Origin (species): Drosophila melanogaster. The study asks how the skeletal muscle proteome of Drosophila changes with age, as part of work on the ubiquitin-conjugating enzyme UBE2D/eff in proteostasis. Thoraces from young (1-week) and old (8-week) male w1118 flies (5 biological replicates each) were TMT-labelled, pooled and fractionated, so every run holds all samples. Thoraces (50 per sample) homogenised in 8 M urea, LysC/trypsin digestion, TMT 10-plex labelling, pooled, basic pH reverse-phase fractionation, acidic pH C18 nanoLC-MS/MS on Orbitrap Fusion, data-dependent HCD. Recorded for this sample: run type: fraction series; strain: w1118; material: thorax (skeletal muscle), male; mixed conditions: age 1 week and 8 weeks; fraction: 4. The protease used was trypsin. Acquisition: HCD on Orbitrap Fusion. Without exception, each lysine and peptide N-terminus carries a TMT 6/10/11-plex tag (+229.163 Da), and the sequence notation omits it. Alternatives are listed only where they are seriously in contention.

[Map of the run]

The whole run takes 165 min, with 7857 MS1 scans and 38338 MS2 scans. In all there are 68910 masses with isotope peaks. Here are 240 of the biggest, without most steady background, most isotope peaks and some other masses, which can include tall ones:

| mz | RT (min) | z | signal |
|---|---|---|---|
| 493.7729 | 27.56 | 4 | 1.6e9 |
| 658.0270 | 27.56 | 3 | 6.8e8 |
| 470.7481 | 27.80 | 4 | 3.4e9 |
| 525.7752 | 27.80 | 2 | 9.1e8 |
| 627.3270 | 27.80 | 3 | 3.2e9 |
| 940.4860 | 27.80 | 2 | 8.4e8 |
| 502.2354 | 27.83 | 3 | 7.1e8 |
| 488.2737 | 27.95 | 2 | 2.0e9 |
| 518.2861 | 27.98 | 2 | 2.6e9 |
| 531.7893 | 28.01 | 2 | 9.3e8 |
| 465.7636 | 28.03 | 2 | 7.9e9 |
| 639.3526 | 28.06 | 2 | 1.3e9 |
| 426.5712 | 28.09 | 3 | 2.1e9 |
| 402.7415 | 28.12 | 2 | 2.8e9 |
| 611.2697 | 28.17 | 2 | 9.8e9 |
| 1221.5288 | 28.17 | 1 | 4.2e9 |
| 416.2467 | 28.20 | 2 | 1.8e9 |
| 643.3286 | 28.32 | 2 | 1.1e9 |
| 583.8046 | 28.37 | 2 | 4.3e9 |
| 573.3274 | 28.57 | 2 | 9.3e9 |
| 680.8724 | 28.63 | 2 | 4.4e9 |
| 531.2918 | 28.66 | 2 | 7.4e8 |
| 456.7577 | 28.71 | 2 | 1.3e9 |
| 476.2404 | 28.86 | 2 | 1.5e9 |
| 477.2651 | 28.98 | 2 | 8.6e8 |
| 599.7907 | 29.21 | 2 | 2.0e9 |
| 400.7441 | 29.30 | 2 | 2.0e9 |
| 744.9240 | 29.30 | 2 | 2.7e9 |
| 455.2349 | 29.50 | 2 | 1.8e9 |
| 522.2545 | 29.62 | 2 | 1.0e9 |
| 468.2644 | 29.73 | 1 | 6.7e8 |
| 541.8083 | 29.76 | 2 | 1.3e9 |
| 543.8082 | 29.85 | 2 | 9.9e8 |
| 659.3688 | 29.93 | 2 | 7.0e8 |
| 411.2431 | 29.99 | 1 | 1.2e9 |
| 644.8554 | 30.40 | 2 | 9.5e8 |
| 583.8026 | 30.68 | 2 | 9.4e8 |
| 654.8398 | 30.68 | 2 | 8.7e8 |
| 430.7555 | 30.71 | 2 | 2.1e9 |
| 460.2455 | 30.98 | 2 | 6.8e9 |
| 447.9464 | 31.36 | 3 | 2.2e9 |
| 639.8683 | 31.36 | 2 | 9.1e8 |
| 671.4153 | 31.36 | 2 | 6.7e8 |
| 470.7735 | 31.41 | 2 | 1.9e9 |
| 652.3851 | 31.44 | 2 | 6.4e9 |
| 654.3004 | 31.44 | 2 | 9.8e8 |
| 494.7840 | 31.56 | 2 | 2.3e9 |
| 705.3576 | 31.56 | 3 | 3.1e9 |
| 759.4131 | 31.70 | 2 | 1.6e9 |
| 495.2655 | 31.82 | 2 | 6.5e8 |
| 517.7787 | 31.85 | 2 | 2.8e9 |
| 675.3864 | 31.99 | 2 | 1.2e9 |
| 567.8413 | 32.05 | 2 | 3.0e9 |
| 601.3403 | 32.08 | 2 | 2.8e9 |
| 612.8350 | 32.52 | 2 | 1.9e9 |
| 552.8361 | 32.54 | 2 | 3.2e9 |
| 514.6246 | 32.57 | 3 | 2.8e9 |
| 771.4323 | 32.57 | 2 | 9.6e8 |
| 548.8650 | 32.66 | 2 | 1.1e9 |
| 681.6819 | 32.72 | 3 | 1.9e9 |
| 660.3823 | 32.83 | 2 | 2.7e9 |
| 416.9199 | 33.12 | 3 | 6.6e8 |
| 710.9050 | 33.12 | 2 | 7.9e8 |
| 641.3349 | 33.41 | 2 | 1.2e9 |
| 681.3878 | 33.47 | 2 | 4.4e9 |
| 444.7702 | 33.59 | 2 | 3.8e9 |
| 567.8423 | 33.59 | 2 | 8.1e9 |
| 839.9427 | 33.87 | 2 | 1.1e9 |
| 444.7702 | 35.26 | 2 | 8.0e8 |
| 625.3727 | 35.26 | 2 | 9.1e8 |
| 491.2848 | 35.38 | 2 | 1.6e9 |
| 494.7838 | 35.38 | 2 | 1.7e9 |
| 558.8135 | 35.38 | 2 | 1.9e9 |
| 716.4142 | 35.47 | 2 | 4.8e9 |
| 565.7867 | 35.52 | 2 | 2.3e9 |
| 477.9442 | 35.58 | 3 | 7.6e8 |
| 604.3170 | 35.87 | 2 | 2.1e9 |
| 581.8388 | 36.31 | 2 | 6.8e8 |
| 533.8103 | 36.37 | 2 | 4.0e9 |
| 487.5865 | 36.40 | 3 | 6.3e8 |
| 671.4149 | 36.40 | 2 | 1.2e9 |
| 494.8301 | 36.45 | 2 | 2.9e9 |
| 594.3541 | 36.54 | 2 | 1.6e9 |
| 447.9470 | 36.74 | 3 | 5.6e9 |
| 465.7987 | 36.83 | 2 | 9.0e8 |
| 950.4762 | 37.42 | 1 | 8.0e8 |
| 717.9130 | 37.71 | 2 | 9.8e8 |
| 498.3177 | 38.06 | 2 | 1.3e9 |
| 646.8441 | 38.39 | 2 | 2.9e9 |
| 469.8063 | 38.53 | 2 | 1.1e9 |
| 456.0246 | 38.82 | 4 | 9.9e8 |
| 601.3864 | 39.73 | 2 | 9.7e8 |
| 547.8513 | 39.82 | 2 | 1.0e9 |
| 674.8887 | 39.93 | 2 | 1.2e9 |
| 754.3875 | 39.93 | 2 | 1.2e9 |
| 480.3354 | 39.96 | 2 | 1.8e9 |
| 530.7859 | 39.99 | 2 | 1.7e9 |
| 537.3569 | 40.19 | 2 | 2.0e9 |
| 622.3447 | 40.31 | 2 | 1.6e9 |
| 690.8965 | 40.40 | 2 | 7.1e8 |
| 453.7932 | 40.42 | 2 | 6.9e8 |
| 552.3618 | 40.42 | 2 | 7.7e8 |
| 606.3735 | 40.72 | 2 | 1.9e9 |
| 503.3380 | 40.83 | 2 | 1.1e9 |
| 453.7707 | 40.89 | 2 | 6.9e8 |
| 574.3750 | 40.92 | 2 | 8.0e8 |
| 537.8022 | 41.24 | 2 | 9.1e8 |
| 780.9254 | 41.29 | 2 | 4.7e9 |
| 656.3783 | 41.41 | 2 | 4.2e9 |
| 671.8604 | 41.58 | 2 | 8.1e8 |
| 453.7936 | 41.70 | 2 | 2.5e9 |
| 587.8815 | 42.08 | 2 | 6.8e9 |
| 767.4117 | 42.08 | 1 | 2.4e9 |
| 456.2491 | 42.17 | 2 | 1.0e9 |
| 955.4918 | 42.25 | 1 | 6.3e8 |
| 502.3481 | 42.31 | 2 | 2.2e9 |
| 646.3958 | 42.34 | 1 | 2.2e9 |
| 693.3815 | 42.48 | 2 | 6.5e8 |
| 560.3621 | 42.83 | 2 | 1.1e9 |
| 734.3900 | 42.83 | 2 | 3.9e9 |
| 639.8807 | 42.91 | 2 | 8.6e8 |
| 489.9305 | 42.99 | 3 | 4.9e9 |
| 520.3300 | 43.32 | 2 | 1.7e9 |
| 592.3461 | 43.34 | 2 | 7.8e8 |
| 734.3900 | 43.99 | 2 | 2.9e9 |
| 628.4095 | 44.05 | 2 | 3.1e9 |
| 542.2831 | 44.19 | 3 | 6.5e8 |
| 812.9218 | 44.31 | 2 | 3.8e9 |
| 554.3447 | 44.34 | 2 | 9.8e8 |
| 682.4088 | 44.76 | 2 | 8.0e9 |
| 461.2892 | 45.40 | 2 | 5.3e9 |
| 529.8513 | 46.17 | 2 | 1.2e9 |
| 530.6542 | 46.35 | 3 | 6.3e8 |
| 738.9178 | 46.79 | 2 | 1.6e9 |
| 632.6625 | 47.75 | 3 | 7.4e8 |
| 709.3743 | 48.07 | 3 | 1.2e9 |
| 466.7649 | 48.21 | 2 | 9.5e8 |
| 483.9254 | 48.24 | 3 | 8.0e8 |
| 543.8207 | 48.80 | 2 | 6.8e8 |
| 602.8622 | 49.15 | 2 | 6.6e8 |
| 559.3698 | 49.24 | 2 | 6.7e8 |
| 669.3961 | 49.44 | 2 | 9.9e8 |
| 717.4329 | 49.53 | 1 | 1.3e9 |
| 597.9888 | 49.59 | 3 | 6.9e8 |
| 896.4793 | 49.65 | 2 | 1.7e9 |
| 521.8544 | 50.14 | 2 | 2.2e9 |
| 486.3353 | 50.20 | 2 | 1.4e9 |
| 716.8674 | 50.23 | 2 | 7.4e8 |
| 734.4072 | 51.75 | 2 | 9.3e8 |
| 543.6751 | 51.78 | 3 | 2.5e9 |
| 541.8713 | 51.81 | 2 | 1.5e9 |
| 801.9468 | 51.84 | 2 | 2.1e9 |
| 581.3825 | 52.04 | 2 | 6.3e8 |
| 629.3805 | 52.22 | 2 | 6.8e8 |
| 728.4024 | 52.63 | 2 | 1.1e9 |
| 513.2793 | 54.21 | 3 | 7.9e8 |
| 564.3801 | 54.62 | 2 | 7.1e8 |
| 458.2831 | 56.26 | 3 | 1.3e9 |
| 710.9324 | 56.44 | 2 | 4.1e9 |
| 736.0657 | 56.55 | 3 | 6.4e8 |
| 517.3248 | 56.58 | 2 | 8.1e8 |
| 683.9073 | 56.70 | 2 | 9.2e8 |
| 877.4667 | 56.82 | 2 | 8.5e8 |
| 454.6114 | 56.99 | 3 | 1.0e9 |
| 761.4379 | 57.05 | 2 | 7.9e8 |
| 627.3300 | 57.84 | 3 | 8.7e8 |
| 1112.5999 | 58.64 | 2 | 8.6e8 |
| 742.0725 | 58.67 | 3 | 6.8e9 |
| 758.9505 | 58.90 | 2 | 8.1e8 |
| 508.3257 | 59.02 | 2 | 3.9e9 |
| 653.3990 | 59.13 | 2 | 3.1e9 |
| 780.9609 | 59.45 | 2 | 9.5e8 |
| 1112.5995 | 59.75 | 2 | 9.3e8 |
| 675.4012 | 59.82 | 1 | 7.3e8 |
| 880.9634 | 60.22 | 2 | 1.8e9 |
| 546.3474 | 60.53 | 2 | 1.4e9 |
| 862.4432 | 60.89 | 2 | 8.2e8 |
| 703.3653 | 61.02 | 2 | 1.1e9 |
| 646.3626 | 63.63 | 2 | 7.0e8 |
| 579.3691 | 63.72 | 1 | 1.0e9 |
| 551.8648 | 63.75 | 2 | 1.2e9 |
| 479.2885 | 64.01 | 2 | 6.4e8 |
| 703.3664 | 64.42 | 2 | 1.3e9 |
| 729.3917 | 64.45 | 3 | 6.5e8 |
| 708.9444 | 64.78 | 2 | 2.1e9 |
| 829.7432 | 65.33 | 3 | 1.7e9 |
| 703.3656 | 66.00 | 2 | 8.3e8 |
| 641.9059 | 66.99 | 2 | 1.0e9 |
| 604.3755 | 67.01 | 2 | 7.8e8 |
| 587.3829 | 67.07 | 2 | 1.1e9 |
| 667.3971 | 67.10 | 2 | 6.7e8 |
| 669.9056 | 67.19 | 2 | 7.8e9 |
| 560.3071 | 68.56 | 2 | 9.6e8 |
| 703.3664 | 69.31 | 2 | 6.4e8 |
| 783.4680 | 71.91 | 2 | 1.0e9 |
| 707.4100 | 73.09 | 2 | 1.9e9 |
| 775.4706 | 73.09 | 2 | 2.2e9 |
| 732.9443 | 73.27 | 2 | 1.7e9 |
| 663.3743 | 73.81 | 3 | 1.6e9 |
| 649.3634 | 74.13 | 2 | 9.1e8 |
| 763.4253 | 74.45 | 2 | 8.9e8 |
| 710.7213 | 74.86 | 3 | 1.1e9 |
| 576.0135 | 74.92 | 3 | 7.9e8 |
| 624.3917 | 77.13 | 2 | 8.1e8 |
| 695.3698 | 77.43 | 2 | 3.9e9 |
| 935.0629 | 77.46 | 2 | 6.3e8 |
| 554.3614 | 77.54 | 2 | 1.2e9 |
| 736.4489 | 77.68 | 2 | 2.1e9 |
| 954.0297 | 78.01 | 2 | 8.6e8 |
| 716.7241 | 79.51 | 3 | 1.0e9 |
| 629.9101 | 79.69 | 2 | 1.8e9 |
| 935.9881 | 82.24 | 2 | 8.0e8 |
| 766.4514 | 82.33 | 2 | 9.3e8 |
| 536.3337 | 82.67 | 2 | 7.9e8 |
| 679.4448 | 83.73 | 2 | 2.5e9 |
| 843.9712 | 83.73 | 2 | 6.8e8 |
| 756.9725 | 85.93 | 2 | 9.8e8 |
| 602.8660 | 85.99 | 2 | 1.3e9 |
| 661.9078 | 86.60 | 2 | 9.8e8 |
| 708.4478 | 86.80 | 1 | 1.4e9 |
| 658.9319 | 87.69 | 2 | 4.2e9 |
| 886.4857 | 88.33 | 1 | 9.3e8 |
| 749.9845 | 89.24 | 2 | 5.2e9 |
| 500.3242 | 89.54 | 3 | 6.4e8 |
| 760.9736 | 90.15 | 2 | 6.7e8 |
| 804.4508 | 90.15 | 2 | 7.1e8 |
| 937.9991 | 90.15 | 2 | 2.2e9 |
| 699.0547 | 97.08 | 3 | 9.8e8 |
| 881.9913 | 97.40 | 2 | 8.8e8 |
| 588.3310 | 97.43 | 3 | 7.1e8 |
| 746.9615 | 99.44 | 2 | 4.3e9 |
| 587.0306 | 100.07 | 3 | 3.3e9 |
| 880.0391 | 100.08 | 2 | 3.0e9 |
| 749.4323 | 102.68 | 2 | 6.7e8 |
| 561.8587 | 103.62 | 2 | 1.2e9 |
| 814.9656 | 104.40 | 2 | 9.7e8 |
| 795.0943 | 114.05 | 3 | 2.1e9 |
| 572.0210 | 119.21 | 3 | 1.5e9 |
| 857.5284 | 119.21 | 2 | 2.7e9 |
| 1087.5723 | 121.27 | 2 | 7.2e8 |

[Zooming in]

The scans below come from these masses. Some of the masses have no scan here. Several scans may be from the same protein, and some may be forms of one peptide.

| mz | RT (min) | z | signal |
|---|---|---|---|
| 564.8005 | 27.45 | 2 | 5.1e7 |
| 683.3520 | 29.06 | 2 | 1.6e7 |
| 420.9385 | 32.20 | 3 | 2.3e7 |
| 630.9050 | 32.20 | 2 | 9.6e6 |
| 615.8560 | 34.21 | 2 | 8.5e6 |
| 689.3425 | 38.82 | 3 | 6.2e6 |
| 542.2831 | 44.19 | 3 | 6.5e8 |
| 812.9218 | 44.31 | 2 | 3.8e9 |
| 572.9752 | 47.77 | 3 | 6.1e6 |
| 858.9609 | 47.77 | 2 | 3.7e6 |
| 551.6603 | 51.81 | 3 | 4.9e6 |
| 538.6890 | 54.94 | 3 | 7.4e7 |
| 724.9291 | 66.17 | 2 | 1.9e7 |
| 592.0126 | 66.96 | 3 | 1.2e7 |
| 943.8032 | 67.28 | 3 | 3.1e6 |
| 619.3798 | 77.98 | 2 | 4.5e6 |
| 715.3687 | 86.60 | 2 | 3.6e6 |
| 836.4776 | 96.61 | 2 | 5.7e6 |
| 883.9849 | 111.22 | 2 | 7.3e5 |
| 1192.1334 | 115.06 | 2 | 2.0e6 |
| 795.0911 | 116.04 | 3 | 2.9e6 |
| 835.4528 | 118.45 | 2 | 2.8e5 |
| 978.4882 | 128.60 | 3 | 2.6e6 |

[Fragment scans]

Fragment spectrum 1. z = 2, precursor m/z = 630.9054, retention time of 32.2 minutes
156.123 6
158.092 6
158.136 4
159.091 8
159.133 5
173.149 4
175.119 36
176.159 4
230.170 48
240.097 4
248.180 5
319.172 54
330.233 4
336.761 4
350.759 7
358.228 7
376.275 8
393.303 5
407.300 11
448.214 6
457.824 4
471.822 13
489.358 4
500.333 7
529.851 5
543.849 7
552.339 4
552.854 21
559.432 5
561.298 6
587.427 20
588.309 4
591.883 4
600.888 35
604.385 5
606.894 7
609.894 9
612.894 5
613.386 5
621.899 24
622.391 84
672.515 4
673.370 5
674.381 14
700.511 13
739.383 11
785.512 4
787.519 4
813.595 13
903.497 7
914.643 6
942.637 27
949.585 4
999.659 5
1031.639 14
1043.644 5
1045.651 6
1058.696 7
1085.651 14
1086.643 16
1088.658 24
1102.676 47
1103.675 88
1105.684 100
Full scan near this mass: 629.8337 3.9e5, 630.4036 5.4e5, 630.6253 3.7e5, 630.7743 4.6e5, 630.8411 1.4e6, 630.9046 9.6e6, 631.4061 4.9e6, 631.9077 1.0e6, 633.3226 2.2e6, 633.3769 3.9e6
Peptide matches:
1. KLIEGSR | firm, 99%
Annotated peaks: y1-NH3 = 158.092, y1 = 175.119, tag ion = 230.170, y3 = 319.172, y4 = 448.214, b4^2+ = 471.822, b5^2+ = 500.333, b6^2+ = 543.849, a1 = 559.432, y5 = 561.298, b1 = 587.427, precursor-H2O^2+ = 621.899, precursor-NH3^2+ = 622.391, a2 = 672.515, y6 = 674.381, b2 = 700.511, b3 = 813.595, a4 = 914.643, b4 = 942.637, b5 = 999.659

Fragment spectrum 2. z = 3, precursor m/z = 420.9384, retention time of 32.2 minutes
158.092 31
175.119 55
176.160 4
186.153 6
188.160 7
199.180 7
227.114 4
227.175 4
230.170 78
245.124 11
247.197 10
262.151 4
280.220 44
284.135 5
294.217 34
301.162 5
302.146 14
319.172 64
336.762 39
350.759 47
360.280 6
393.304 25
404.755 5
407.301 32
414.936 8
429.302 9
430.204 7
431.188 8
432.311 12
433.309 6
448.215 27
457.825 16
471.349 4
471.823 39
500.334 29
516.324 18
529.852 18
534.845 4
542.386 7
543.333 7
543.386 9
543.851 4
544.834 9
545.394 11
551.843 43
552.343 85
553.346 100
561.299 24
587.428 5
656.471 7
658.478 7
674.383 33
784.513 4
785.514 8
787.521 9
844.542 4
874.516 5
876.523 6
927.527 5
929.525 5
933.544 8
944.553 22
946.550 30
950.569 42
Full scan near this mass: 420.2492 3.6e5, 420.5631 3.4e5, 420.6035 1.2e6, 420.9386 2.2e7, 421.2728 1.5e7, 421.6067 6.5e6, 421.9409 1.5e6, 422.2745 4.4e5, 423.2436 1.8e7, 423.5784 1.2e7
Same neutral mass as scan 1, at another charge and at about the same time. The peaks in common include scan 1's b4^2+, b5^2+, b6^2+, y1, y3, y4, y5 and y6.
Peptide matches:
1. KLIEGSR | firm, 99%
Annotated peaks: y1-NH3 = 158.092, y1 = 175.119, tag ion = 230.170, y2-NH3 = 245.124, y2 = 262.151, b1^2+ = 294.217, y3-H2O = 301.162, y3-NH3 = 302.146, y3 = 319.172, b2^2+ = 350.759, b3^2+ = 407.301, precursor-H2O^3+ = 414.936, y4-H2O = 430.204, y4-NH3 = 431.188, y4 = 448.215, b4^2+ = 471.823, b5^2+ = 500.334, b6-H2O^2+ = 534.845, b6^2+ = 543.851, y5 = 561.299, b1 = 587.428, y6 = 674.383

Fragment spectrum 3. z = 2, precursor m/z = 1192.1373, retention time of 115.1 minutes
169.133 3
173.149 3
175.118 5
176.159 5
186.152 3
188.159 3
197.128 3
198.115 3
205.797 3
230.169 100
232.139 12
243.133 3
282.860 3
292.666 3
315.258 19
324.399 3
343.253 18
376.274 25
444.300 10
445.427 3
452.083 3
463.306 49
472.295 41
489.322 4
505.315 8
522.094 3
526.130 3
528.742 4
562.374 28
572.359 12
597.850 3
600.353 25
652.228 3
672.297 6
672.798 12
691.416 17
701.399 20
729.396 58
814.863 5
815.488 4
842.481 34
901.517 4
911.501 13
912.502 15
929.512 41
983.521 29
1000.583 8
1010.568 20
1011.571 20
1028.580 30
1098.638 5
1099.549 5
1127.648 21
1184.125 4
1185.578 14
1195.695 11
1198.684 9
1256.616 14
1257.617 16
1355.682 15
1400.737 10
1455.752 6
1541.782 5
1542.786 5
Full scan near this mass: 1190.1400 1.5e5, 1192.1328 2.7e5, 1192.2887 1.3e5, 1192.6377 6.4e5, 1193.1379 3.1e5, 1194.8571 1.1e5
Peptide matches:
1. LEQELSVVASDYEEVSK | firm, 99%
Annotated peaks: tag ion = 230.169, internal EL = 243.133, a1 = 315.258, b1 = 343.253, y1 = 376.274, a2 = 444.300, y2 = 463.306, b2 = 472.295, y3 = 562.374, a3 = 572.359, b3 = 600.353, y4 = 691.416, a4 = 701.399, b4 = 729.396, b5 = 842.481, a6 = 901.517, b6-H2O = 911.501, b6-H2O iso1 = 912.502, b6 = 929.512, y6 = 983.521, a7 = 1000.583, b7-H2O = 1010.568, b7-H2O iso1 = 1011.571, b7 = 1028.580, b8 = 1127.648, y8 = 1185.578, b9 = 1198.684, y9 = 1256.616, y9 iso1 = 1257.617, y10 = 1355.682, b11 = 1400.737, y12 = 1541.782, y12 iso1 = 1542.786

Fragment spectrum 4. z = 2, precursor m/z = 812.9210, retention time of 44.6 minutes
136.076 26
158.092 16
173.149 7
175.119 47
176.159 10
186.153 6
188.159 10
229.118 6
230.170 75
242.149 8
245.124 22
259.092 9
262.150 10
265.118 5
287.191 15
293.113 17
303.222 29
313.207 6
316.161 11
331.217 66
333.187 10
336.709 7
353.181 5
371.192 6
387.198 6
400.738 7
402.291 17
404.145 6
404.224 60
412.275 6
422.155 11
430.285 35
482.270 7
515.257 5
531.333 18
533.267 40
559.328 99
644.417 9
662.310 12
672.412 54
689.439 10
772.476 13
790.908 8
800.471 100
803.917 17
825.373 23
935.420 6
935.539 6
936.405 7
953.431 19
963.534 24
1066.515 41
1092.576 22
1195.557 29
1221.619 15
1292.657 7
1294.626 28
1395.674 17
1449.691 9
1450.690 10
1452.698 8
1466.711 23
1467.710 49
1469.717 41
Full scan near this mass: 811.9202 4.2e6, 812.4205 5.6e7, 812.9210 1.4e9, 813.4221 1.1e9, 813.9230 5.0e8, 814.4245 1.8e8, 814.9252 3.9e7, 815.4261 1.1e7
Peptide matches:
1. TVELQYEEAASR | firm, 99%
Annotated peaks: imm Y = 136.076, y1-NH3 = 158.092, y1 = 175.119, internal VE = 229.118, tag ion = 230.170, internal LQ = 242.149, y2-NH3 = 245.124, internal EE = 259.092, y2 = 262.150, internal YE-CO = 265.118, internal YE = 293.113, a1 = 303.222, y3-NH3 = 316.161, b1 = 331.217, y3 = 333.187, internal ELQ-H2O = 353.181, internal ELQ = 371.192, y4-NH3 = 387.198, a2 = 402.291, internal YEE-H2O = 404.145, y4 = 404.224, b2-H2O = 412.275, internal YEE = 422.155, b2 = 430.285, y5-H2O = 515.257, a3 = 531.333, y5 = 533.267, b3 = 559.328, a4 = 644.417, y6 = 662.310, b4 = 672.412, a5 = 772.476, b5 = 800.471, precursor-H2O^2+ = 803.917, y7 = 825.373, y8-H2O = 935.420, a6 = 935.539, y8-NH3 = 936.405, y8 = 953.431, b6 = 963.534, y9 = 1066.515, b7 = 1092.576, y10 = 1195.557, b8 = 1221.619, b9 = 1292.657, y11 = 1294.626

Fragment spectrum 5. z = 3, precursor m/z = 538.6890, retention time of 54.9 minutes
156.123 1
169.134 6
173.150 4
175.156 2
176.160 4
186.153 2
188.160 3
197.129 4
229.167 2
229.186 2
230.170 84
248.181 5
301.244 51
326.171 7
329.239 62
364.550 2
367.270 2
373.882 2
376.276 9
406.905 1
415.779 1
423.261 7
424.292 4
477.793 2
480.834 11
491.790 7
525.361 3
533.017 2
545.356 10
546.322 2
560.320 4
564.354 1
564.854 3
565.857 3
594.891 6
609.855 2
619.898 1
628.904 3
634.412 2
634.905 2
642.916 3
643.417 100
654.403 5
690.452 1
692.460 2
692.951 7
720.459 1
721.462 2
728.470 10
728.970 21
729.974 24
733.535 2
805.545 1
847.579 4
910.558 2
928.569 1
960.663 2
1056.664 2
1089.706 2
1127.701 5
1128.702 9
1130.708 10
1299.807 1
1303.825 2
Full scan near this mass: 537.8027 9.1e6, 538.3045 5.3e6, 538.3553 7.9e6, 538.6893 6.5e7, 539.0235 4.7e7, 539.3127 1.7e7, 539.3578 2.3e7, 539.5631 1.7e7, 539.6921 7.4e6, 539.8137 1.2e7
Peptide matches:
1. VPVEINKK | firm, 99%
Annotated peaks: internal PV-CO = 169.134, internal PV = 197.129, tag ion = 230.170, a1 = 301.244, internal PVE = 326.171, b1 = 329.239, y2^2+ = 367.270, y1 = 376.276, y3-NH3^2+ = 415.779, y3^2+ = 424.292, y4^2+ = 480.834, b3 = 525.361, precursor-NH3^3+ = 533.017, y5^2+ = 545.356, y6^2+ = 594.891, b7^2+ = 619.898, y7-H2O^2+ = 634.412, y7-NH3^2+ = 634.905, y7^2+ = 643.417, b4 = 654.403, y2 = 733.535, y3 = 847.579, internal PVEINK = 910.558, y4 = 960.663, y5 = 1089.706

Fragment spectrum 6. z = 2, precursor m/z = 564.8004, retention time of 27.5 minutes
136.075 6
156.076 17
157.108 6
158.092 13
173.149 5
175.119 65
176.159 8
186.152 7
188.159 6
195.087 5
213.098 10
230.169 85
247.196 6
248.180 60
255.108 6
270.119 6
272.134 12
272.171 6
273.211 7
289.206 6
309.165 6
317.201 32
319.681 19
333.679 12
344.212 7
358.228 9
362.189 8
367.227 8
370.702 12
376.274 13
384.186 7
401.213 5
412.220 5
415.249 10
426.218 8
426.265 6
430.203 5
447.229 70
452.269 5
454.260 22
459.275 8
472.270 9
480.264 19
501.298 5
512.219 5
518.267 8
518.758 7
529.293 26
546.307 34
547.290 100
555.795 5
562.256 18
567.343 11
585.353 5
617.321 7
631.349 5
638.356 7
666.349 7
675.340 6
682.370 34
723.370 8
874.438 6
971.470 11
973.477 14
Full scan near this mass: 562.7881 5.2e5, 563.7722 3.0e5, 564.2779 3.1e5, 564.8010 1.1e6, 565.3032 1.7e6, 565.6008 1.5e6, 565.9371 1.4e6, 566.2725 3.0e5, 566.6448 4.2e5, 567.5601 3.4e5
Peptide matches:
1. SHLDSANR | firm, 98%
Annotated peaks: y1-H2O = 157.108, y1-NH3 = 158.092, y1 = 175.119, tag ion = 230.169, y2-NH3 = 272.134, a1 = 289.206, b1 = 317.201, a2 = 426.265, y4-NH3 = 430.203, y4 = 447.229, b2 = 454.260, precursor-H2O^2+ = 555.795, y5 = 562.256, b3 = 567.343, y6 = 675.340, b4 = 682.370

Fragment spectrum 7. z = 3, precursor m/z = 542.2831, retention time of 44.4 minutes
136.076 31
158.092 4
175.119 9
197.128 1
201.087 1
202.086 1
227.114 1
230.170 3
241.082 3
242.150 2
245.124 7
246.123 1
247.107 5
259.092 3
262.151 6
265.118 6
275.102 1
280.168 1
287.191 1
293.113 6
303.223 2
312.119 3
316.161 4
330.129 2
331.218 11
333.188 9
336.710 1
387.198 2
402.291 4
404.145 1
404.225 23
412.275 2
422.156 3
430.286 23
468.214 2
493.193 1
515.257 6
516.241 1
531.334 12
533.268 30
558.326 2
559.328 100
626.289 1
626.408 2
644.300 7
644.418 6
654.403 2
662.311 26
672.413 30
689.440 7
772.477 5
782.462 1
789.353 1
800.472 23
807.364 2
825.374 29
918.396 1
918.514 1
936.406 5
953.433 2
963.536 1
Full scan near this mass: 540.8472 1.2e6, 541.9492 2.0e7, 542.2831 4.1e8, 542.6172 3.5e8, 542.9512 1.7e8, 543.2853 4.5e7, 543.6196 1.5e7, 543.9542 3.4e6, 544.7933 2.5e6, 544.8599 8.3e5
The same neutral mass as scan 4, at another charge and at about the same time. Shared peaks include scan 4's y1, y2, y3, y4, y5, y6, y7 and y8.
Peptide matches:
1. TVELQYEEAASR | firm, 99%
Annotated peaks: imm Y = 136.076, y1-NH3 = 158.092, y1 = 175.119, internal EA = 201.087, tag ion = 230.170, internal EE-H2O = 241.082, internal LQ = 242.150, y2-NH3 = 245.124, internal EE = 259.092, y2 = 262.151, internal YE-CO = 265.118, internal YE-H2O = 275.102, internal YE = 293.113, a1 = 303.223, internal EEA-H2O = 312.119, y3-NH3 = 316.161, internal EEA = 330.129, b1 = 331.218, y3 = 333.188, y4-NH3 = 387.198, a2 = 402.291, internal YEE-H2O = 404.145, y4 = 404.225, b2-H2O = 412.275, internal YEE = 422.156, b2 = 430.286, y8-H2O^2+ = 468.214, internal YEEA = 493.193, y5-H2O = 515.257, y5-NH3 = 516.241, a3 = 531.334, y5 = 533.268, b3 = 559.328, y6-H2O = 644.300, a4 = 644.418, b4-H2O = 654.403, y6 = 662.311, b4 = 672.413, a5 = 772.477, b5-H2O = 782.462, b5 = 800.472, y7-H2O = 807.364, y7 = 825.374, y8-NH3 = 936.406, y8 = 953.433, b6 = 963.536

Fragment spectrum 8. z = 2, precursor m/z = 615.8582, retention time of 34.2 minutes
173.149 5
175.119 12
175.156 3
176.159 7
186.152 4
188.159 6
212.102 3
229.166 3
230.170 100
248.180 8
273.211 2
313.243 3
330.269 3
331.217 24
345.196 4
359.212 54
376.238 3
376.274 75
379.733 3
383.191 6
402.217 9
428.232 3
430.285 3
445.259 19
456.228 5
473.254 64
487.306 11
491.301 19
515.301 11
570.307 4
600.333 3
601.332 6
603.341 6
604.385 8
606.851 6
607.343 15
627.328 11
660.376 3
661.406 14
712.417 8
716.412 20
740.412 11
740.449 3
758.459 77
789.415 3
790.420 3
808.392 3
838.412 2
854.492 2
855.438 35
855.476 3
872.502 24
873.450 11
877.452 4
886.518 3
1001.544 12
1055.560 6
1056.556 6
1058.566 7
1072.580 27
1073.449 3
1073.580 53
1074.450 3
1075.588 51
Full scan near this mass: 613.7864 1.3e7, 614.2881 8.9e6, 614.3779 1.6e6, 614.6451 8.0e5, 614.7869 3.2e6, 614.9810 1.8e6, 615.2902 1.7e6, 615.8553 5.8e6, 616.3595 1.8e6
Peptide matches:
1. ENPGLDK | firm, 99%
Annotated peaks: internal NP = 212.102, tag ion = 230.170, a1 = 331.217, b1 = 359.212, y1 = 376.274, y5^2+ = 379.733, internal PGLD = 383.191, a2 = 445.259, b2-NH3 = 456.228, b2 = 473.254, y2 = 491.301, b3 = 570.307, y3 = 604.385, precursor-H2O^2+ = 606.851, precursor-NH3^2+ = 607.343, b4 = 627.328, y4 = 661.406, a5 = 712.417, b5 = 740.412, y5-H2O = 740.449, y5 = 758.459, b6-NH3 = 838.412, y6-H2O = 854.492, b6 = 855.438, y6-NH3 = 855.476, y6 = 872.502

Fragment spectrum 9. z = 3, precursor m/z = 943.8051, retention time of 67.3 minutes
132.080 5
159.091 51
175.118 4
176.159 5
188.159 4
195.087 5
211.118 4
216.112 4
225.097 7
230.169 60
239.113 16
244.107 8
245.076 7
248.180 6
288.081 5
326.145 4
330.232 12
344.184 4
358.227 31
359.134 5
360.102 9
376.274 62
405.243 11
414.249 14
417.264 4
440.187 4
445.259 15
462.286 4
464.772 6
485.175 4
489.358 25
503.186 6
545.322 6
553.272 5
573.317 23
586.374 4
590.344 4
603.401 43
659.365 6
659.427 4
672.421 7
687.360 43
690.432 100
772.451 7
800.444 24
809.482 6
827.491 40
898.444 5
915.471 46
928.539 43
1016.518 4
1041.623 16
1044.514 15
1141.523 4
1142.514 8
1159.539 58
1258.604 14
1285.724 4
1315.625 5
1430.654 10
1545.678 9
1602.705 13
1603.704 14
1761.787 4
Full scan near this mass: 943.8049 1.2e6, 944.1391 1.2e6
Peptide matches:
1. QSQNLDEDVGDDGWITHSNIK | firm, 99%
Annotated peaks: imm W = 159.091, internal TH-CO = 211.118, internal GW-CO = 216.112, internal HS = 225.097, tag ion = 230.169, internal TH = 239.113, internal GW = 244.107, internal DE = 245.076, internal GDD = 288.081, internal THS = 326.145, a1 = 330.232, b1 = 358.227, internal DGW = 359.134, internal DED = 360.102, y1 = 376.274, y5-H2O^2+ = 405.243, y5^2+ = 414.249, a2 = 417.264, internal THSN = 440.187, b2 = 445.259, y6^2+ = 464.772, y2 = 489.358, a3 = 545.322, b3 = 573.317, y3-NH3 = 586.374, y3 = 603.401, a4 = 659.365, y4-H2O = 672.421, b4 = 687.360, y4 = 690.432, a5 = 772.451, b5 = 800.444, y5-H2O = 809.482, y5 = 827.491, b6-NH3 = 898.444, b6 = 915.471, y6 = 928.539, a7 = 1016.518, y7 = 1041.623, b7 = 1044.514, b8-H2O = 1141.523, b8-NH3 = 1142.514, b8 = 1159.539, b9 = 1258.604, b10 = 1315.625, b11 = 1430.654, b12 = 1545.678, b13 = 1602.705, b13 iso1 = 1603.704

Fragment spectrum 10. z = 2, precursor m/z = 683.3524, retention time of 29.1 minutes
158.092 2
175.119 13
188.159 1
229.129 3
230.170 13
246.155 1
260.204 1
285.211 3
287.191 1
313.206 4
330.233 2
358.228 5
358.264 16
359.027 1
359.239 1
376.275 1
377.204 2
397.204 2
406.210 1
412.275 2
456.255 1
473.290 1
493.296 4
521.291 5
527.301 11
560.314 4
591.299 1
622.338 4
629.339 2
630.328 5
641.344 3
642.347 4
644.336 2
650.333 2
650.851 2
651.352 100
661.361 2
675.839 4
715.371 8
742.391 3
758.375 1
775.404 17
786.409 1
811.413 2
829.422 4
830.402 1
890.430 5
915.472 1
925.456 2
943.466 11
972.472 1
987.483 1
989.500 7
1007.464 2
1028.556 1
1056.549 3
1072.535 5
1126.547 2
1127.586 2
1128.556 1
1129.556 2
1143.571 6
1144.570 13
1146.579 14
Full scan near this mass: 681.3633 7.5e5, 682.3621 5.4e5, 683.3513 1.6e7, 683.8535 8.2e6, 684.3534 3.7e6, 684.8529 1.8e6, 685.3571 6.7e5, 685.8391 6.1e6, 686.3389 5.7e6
Peptide matches:
1. M(+15.99)VDNTSNIAR | firm, 99%
Annotated peaks: y1-NH3 = 158.092, y1 = 175.119, y2-NH3 = 229.129, tag ion = 230.170, y2 = 246.155, y3 = 359.239, b1 = 377.204, b2-CH4SO = 412.275, y4-NH3 = 456.255, b3-CH4SO = 527.301, y5 = 560.314, b3 = 591.299, b4-CH4SO = 641.344, y6-NH3 = 644.336, precursor-CH4SO^2+ = 651.352, y6 = 661.361, b5-CH4SO = 742.391, y7-NH3 = 758.375, y7 = 775.404, b6-CH4SO = 829.422, y8 = 890.430, b7-CH4SO = 943.466, y9-NH3 = 972.472, y9 = 989.500, b7 = 1007.464, b8-CH4SO = 1056.549, b9-CH4SO = 1127.586

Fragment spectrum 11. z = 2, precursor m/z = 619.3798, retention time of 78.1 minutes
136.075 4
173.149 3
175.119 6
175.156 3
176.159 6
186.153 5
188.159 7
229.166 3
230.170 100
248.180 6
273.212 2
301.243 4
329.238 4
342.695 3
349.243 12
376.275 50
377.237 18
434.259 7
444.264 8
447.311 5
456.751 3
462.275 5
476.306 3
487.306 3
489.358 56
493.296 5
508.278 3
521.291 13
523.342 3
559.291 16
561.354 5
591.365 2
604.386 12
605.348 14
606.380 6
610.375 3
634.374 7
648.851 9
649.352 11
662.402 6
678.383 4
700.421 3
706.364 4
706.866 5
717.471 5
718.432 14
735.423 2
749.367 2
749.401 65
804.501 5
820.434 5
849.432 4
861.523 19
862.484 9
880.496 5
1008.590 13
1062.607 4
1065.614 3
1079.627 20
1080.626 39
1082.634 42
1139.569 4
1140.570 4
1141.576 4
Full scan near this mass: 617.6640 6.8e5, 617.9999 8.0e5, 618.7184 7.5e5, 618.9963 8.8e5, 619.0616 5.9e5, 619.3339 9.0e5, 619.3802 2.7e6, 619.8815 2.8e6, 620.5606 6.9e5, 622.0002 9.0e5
Peptide matches:
1. FGSLDIK | firm, 99%
Annotated peaks: tag ion = 230.170, a1 = 349.243, y1 = 376.275, b1 = 377.237, b2 = 434.259, y2 = 489.358, a3 = 493.296, b3 = 521.291, y3 = 604.386, a4 = 606.380, precursor-H2O^2+ = 610.375, b4 = 634.374, y4 = 717.471, b5 = 749.401, y5 = 804.501, y6 = 861.523, b6 = 862.484

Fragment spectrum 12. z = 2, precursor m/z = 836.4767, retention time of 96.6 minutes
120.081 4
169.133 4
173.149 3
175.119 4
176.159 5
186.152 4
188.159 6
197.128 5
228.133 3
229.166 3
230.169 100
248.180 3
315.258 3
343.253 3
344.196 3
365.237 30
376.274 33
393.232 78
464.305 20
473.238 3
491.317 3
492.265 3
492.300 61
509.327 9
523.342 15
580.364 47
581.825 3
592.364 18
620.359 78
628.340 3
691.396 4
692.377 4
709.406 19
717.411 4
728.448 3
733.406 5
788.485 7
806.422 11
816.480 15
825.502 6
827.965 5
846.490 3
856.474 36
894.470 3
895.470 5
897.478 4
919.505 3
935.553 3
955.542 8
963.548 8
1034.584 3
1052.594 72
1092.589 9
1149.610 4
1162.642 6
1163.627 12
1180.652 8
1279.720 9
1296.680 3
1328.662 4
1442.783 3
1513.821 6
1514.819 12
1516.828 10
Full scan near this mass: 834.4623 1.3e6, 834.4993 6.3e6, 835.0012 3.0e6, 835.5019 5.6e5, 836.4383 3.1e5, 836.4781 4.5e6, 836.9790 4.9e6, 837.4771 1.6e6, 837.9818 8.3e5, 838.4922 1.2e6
Peptide matches:
1. YVQPVFEGFK | firm, 99%
Annotated peaks: imm F = 120.081, internal PV-CO = 169.133, internal PV = 197.128, internal VQ = 228.133, tag ion = 230.169, internal PVF = 344.196, a1 = 365.237, y1 = 376.274, b1 = 393.232, a2 = 464.305, internal PVFE = 473.238, b2 = 492.300, y2 = 523.342, y3 = 580.364, y8-H2O^2+ = 581.825, a3 = 592.364, b3 = 620.359, y4-H2O = 691.396, y4-NH3 = 692.377, y4 = 709.406, b4 = 717.411, a5 = 788.485, b5 = 816.480, precursor-NH3^2+ = 827.965, y5 = 856.474, a6 = 935.553, y6 = 955.542, b6 = 963.548, y7-H2O = 1034.584, y7 = 1052.594, b7 = 1092.589, b8 = 1149.610, y8-H2O = 1162.642, y8-NH3 = 1163.627, y8 = 1180.652, y9 = 1279.720, b9 = 1296.680

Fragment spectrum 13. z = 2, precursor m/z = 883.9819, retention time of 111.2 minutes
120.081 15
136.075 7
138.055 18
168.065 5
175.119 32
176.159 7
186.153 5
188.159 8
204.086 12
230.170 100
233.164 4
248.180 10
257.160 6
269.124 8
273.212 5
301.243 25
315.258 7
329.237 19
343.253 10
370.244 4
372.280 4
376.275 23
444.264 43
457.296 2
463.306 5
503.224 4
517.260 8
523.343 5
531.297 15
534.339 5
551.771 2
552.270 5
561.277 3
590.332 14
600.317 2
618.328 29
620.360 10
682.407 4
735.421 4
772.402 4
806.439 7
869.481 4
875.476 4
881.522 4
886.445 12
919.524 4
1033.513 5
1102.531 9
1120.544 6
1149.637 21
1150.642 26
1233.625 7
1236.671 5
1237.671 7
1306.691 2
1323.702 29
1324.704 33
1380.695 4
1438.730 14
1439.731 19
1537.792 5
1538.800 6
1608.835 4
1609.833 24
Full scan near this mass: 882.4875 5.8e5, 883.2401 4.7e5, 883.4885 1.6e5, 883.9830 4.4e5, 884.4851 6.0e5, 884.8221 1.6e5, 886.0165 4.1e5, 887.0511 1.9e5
Peptide matches:
1. VDSSPGNFSLFIVR | firm, 99%
Annotated peaks: imm F = 120.081, y1 = 175.119, tag ion = 230.170, y2-NH3 = 257.160, internal PGN = 269.124, a1 = 301.243, b1 = 329.237, y3-NH3 = 370.244, b2 = 444.264, internal PGNFS = 503.224, b3 = 531.297, y4 = 534.339, a4 = 590.332, b4-H2O = 600.317, b4 = 618.328, b6 = 772.402, precursor-NH3^2+ = 875.476, y7 = 881.522, b7 = 886.445, b8 = 1033.513, b9-H2O = 1102.531, b9 = 1120.544, y10 = 1149.637, y10 iso1 = 1150.642, b10 = 1233.625, y11 = 1236.671, y11 iso1 = 1237.671, y12 = 1323.702, y12 iso1 = 1324.704, b11 = 1380.695, y13 = 1438.730, y13 iso1 = 1439.731

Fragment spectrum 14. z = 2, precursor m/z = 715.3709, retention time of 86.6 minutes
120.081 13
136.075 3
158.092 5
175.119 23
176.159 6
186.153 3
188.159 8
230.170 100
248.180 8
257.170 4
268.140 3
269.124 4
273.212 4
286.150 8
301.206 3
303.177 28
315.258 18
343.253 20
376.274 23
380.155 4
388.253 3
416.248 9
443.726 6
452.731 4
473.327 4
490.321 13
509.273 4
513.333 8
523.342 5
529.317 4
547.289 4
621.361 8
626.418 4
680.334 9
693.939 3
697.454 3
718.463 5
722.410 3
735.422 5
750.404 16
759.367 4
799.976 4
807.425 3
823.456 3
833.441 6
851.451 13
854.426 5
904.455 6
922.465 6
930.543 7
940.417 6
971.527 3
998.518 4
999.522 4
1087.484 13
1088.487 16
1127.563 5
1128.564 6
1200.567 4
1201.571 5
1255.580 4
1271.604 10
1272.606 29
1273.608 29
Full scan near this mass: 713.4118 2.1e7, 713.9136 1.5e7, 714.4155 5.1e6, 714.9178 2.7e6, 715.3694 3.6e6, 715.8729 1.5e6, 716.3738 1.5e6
Peptide matches:
1. IFMETFEQR | firm, 99%
Annotated peaks: imm F = 120.081, y1-NH3 = 158.092, y1 = 175.119, tag ion = 230.170, y2-NH3 = 286.150, y2 = 303.177, a1 = 315.258, b1 = 343.253, b2 = 490.321, b3 = 621.361, y5 = 680.334, a4 = 722.410, b4 = 750.404, a5 = 823.456, b5-H2O = 833.441, b5 = 851.451, y7 = 940.417, b6 = 998.518, b6 iso1 = 999.522, y8 = 1087.484, y8 iso1 = 1088.487, b7 = 1127.563, b7 iso1 = 1128.564

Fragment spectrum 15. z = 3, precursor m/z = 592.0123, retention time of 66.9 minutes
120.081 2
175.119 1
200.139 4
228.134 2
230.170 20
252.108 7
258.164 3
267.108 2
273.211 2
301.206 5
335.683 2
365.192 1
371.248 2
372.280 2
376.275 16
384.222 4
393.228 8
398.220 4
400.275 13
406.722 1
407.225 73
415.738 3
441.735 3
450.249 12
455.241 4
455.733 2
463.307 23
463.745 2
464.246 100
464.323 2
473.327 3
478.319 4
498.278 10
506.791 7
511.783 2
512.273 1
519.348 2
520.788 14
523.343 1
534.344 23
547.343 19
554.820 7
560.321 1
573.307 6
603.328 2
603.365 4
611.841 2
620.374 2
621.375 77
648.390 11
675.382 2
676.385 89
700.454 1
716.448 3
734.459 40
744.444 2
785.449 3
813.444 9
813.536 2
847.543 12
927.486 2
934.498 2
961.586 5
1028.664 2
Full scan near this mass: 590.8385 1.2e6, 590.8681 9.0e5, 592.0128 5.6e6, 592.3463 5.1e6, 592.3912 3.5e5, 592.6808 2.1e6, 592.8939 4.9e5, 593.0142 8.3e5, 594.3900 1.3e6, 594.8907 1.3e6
Peptide matches:
1. AVFEHNLLSASK | firm, 99%
Annotated peaks: imm F = 120.081, internal NL-CO = 200.139, internal NL = 228.134, tag ion = 230.170, internal HN = 252.108, internal EH = 267.108, a1 = 273.211, b1 = 301.206, internal HNL = 365.192, a2 = 372.280, y1 = 376.275, b5-H2O^2+ = 398.220, b2 = 400.275, b5^2+ = 407.225, b6-H2O^2+ = 455.241, b6-NH3^2+ = 455.733, y2 = 463.307, b6^2+ = 464.246, b7-H2O^2+ = 511.783, b7-NH3^2+ = 512.273, a3 = 519.348, b7^2+ = 520.788, y3 = 534.344, b3 = 547.343, y4-H2O = 603.365, b9-H2O^2+ = 611.841, y4 = 621.375, a4 = 648.390, b4 = 676.385, y5-H2O = 716.448, y5 = 734.459, a5 = 785.449, b5 = 813.444, y6 = 847.543, b6 = 927.486, y7 = 961.586

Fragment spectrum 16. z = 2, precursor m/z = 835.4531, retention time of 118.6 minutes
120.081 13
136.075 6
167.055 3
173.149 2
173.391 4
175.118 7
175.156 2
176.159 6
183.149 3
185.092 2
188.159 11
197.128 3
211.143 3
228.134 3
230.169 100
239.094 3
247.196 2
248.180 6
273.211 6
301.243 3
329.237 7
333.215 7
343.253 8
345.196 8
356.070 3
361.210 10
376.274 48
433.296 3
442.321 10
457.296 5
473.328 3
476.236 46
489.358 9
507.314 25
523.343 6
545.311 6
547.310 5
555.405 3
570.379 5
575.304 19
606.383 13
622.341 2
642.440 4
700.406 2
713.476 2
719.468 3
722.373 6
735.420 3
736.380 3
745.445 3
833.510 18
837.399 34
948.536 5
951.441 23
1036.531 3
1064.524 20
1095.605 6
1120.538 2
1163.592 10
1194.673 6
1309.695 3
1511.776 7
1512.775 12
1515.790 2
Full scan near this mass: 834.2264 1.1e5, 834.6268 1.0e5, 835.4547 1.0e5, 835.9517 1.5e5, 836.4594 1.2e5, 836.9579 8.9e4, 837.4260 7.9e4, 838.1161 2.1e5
Peptide matches:
1. MDVFDNLVMK | firm, 99%
Annotated peaks: imm F = 120.081, internal NL = 228.134, tag ion = 230.169, a1 = 333.215, b1 = 361.210, y1 = 376.274, b2 = 476.236, y2 = 507.314, a3 = 547.310, b3 = 575.304, y3 = 606.383, y4 = 719.468, b4 = 722.373, y5 = 833.510, b5 = 837.399, y6 = 948.536, b6 = 951.441, a7 = 1036.531, b7 = 1064.524, y7 = 1095.605, b8 = 1163.592, y8 = 1194.673, y9 = 1309.695

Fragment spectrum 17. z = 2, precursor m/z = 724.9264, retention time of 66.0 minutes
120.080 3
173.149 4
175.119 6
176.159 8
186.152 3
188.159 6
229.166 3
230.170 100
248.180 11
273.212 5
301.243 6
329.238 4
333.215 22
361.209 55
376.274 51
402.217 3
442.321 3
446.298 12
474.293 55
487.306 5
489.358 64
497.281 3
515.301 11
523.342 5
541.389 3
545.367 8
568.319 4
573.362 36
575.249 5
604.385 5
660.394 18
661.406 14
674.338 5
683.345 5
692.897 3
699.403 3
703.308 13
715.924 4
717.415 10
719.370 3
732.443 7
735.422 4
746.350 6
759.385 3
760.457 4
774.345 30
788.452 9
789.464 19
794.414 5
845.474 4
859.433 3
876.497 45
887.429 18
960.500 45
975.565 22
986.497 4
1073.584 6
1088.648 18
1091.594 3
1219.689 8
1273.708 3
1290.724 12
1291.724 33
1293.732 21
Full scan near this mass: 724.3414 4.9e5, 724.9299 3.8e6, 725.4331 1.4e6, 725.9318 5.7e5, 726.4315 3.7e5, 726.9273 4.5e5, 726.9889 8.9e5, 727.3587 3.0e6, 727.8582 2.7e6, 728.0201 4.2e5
Peptide matches:
1. MLVSGAGDIK | firm, 99%
Annotated peaks: tag ion = 230.170, a1 = 333.215, b1 = 361.209, y1 = 376.274, a2 = 446.298, b2 = 474.293, y2 = 489.358, a3 = 545.367, b3 = 573.362, y3 = 604.385, b4 = 660.394, y4 = 661.406, b5-H2O = 699.403, precursor-H2O^2+ = 715.924, b5 = 717.415, y5 = 732.443, a6 = 760.457, b6 = 788.452, y6 = 789.464, b7 = 845.474, y7 = 876.497, b8 = 960.500, y8 = 975.565, b9 = 1073.584, y9 = 1088.648

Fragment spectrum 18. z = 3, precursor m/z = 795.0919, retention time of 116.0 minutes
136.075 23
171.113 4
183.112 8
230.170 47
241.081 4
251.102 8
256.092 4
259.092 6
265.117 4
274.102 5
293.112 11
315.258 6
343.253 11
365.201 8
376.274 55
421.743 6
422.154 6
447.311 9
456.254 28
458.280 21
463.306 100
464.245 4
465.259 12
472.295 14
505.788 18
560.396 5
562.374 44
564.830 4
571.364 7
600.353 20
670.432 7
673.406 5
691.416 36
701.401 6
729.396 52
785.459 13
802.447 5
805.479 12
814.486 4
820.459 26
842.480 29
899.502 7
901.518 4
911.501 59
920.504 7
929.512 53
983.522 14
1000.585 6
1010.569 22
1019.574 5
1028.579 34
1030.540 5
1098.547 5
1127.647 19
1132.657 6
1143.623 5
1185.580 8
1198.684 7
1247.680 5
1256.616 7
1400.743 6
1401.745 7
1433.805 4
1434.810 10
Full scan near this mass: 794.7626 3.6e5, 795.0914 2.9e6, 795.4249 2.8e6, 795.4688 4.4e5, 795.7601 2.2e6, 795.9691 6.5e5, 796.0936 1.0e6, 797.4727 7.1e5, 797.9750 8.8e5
Same neutral mass as scan 3, in a different charge state. The peaks in common include scan 3's b11, y1, y2, y3, y4, y6, y8 and y9.
Peptide matches:
1. LEQELSVVASDYEEVSK | firm, 99%
Annotated peaks: imm Y = 136.075, internal VA = 171.113, tag ion = 230.170, internal EE-H2O = 241.081, internal ASD-H2O = 256.092, internal EE = 259.092, internal YE-CO = 265.117, internal ASD = 274.102, internal YE = 293.112, a1 = 315.258, b1 = 343.253, y1 = 376.274, internal YEE = 422.154, y2 = 463.306, b2 = 472.295, y3 = 562.374, b3 = 600.353, y4-H2O = 673.406, y4 = 691.416, a4 = 701.401, b4 = 729.396, y5-H2O = 802.447, a5 = 814.486, y5 = 820.459, b5 = 842.480, a6 = 901.518, b6-H2O = 911.501, b6 = 929.512, y6 = 983.522, a7 = 1000.585, b7-H2O = 1010.569, b7 = 1028.579, y7 = 1098.547, b8 = 1127.647, y8 = 1185.580, b9 = 1198.684, y9 = 1256.616, b11 = 1400.743, b11 iso1 = 1401.745

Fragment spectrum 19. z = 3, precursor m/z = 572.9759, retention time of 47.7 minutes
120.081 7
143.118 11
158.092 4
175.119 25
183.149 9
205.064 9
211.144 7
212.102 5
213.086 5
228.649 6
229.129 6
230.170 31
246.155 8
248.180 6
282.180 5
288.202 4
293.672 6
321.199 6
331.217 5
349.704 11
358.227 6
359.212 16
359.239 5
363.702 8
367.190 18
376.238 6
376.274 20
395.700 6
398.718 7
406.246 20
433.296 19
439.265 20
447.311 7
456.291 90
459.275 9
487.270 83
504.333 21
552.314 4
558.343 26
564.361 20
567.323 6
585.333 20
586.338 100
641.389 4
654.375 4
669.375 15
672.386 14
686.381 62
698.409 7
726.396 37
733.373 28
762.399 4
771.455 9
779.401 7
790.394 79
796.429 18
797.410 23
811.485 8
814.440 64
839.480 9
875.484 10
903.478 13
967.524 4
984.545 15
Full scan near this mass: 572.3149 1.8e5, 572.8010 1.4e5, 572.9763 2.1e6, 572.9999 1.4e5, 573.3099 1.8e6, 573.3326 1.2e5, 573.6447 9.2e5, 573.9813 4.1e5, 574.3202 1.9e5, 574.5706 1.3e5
Peptide matches:
1. EQVM(+15.99)GLQTEPLAR | firm, 99%
Annotated peaks: y1-NH3 = 158.092, y1 = 175.119, internal PL-CO = 183.149, internal M(+15.99)G = 205.064, internal PL = 211.144, y4^2+ = 228.649, y2-NH3 = 229.129, tag ion = 230.170, y2 = 246.155, internal PLA = 282.180, a1 = 331.217, b1 = 359.212, y3 = 359.239, y7-H2O^2+ = 398.718, y4-NH3 = 439.265, y4 = 456.291, a2 = 459.275, b2 = 487.270, a3 = 558.343, y5-H2O = 567.323, y5 = 585.333, b3 = 586.338, b4-CH4SO = 669.375, y6 = 686.381, b5-CH4SO = 726.396, b4 = 733.373, a5 = 762.399, b5 = 790.394, y7-H2O = 796.429, y7-NH3 = 797.410, y7 = 814.440, b6-CH4SO = 839.480, a6 = 875.484, b6 = 903.478, y9-NH3 = 967.524, y9 = 984.545

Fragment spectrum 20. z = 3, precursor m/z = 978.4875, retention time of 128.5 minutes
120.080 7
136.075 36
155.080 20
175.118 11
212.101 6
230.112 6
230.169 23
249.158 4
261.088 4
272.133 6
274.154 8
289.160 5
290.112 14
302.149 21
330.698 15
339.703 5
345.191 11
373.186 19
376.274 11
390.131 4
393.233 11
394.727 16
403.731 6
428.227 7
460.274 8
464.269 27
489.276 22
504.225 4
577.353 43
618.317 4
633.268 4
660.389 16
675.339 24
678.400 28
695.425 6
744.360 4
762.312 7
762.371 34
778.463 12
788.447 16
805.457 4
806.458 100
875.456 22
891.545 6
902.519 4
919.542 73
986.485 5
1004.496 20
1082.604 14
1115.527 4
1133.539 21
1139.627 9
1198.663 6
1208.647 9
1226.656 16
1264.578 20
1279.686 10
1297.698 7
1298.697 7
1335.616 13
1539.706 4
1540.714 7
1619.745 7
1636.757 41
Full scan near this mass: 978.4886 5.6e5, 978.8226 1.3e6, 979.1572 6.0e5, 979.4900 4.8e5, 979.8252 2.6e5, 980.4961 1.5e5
Peptide matches:
1. YALTQLYGSAPGFAMEELSGESLNR | firm, 99%
Annotated peaks: imm F = 120.080, imm Y = 136.075, internal PG = 155.080, y1 = 175.118, internal TQ-H2O = 212.101, internal TQ = 230.112, tag ion = 230.169, internal ME = 261.088, y2-NH3 = 272.133, y2 = 289.160, internal PGF = 302.149, internal APGF = 373.186, internal MEE = 390.131, b1 = 393.233, b2 = 464.269, y4 = 489.276, internal PGFAM = 504.225, b3 = 577.353, y5 = 618.317, internal PGFAME = 633.268, b4-H2O = 660.389, y6 = 675.339, b4 = 678.400, y7-H2O = 744.360, y7 = 762.371, a5 = 778.463, b5-H2O = 788.447, b5 = 806.458, y8 = 875.456, a6 = 891.545, b6-NH3 = 902.519, b6 = 919.542, y9-H2O = 986.485, y9 = 1004.496, b7 = 1082.604, y10-H2O = 1115.527, y10 = 1133.539, b8 = 1139.627, a9 = 1198.663, b9-H2O = 1208.647, b9 = 1226.656, y11 = 1264.578, b10-H2O = 1279.686, b10 = 1297.698, b10 iso1 = 1298.697, y12 = 1335.616, y14 = 1539.706, y14 iso1 = 1540.714, y15-NH3 = 1619.745, y15 = 1636.757

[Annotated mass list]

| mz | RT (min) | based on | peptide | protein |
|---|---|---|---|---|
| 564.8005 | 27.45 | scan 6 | SHLDSANR | Prm |
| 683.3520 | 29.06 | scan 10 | M(+15.99)VDNTSNIAR | Vinc |
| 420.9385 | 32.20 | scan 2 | KLIEGSR | Vinc |
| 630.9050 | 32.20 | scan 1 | KLIEGSR | Vinc |
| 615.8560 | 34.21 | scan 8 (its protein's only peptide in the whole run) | ENPGLDK | garz (rests on one peptide) |
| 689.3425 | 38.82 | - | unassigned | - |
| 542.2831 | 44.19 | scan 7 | TVELQYEEAASR | Prm |
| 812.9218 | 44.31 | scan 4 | TVELQYEEAASR | Prm |
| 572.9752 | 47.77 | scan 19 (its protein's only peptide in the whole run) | EQVM(+15.99)GLQTEPLAR | Gs1l (rests on one peptide) |
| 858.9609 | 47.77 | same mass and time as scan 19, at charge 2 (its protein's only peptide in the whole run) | EQVM(+15.99)GLQTEPLAR | Gs1l (rests on one peptide) |
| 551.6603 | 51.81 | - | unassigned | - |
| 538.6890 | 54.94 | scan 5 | VPVEINKK | CCT6 |
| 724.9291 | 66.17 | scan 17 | MLVSGAGDIK | CCT6 |
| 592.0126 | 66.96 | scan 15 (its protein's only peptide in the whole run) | AVFEHNLLSASK | CSN4 (rests on one peptide) |
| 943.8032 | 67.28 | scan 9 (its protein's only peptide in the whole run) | QSQNLDEDVGDDGWITHSNIK | RNA-binding protein NOB1 (Q9W2Y4) (rests on one peptide) |
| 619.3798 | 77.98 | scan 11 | FGSLDIK | Brr2 |
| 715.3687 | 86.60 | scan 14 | IFMETFEQR | CG2909 |
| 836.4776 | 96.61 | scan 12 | YVQPVFEGFK | Brr2 |
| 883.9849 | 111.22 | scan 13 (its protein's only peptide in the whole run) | VDSSPGNFSLFIVR | Rassf (rests on one peptide) |
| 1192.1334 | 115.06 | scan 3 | LEQELSVVASDYEEVSK | Prm |
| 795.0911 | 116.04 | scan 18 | LEQELSVVASDYEEVSK | Prm |
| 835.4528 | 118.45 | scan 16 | MDVFDNLVMK | CG2909 |
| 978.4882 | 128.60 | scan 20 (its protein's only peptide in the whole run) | YALTQLYGSAPGFAMEELSGESLNR | SmydA-2 (rests on one peptide) |

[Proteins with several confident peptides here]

- Scans 1, 2 and 10: 2 peptides of Vinculin (Vinc, O46037). These scans cover residues 106-112 and 635-644 of its 961 residues.
- Scans 3, 4, 6, 7 and 18: 3 peptides of Paramyosin, long form (Prm, P35415). These scans cover residues 620-627, 631-642 and 660-676 of its 879 residues.
- Scans 5 and 17: 2 peptides of Chaperonin containing TCP1 subunit 6 (CCT6, Q9VXQ5). These scans cover residues 46-55 and 139-146 of its 533 residues.
- Scans 11 and 12: 2 peptides of U5 small nuclear ribonucleoprotein 200 kDa helicase (Brr2, Q9VUV9). These scans cover residues 470-479 and 1397-1403 of its 2142 residues.
- Scans 14 and 16: 2 peptides of ADP-ribosylarginine hydrolase CG2909 (CG2909, Q9W2W5). These scans cover residues 296-305 and 351-359 of its 505 residues.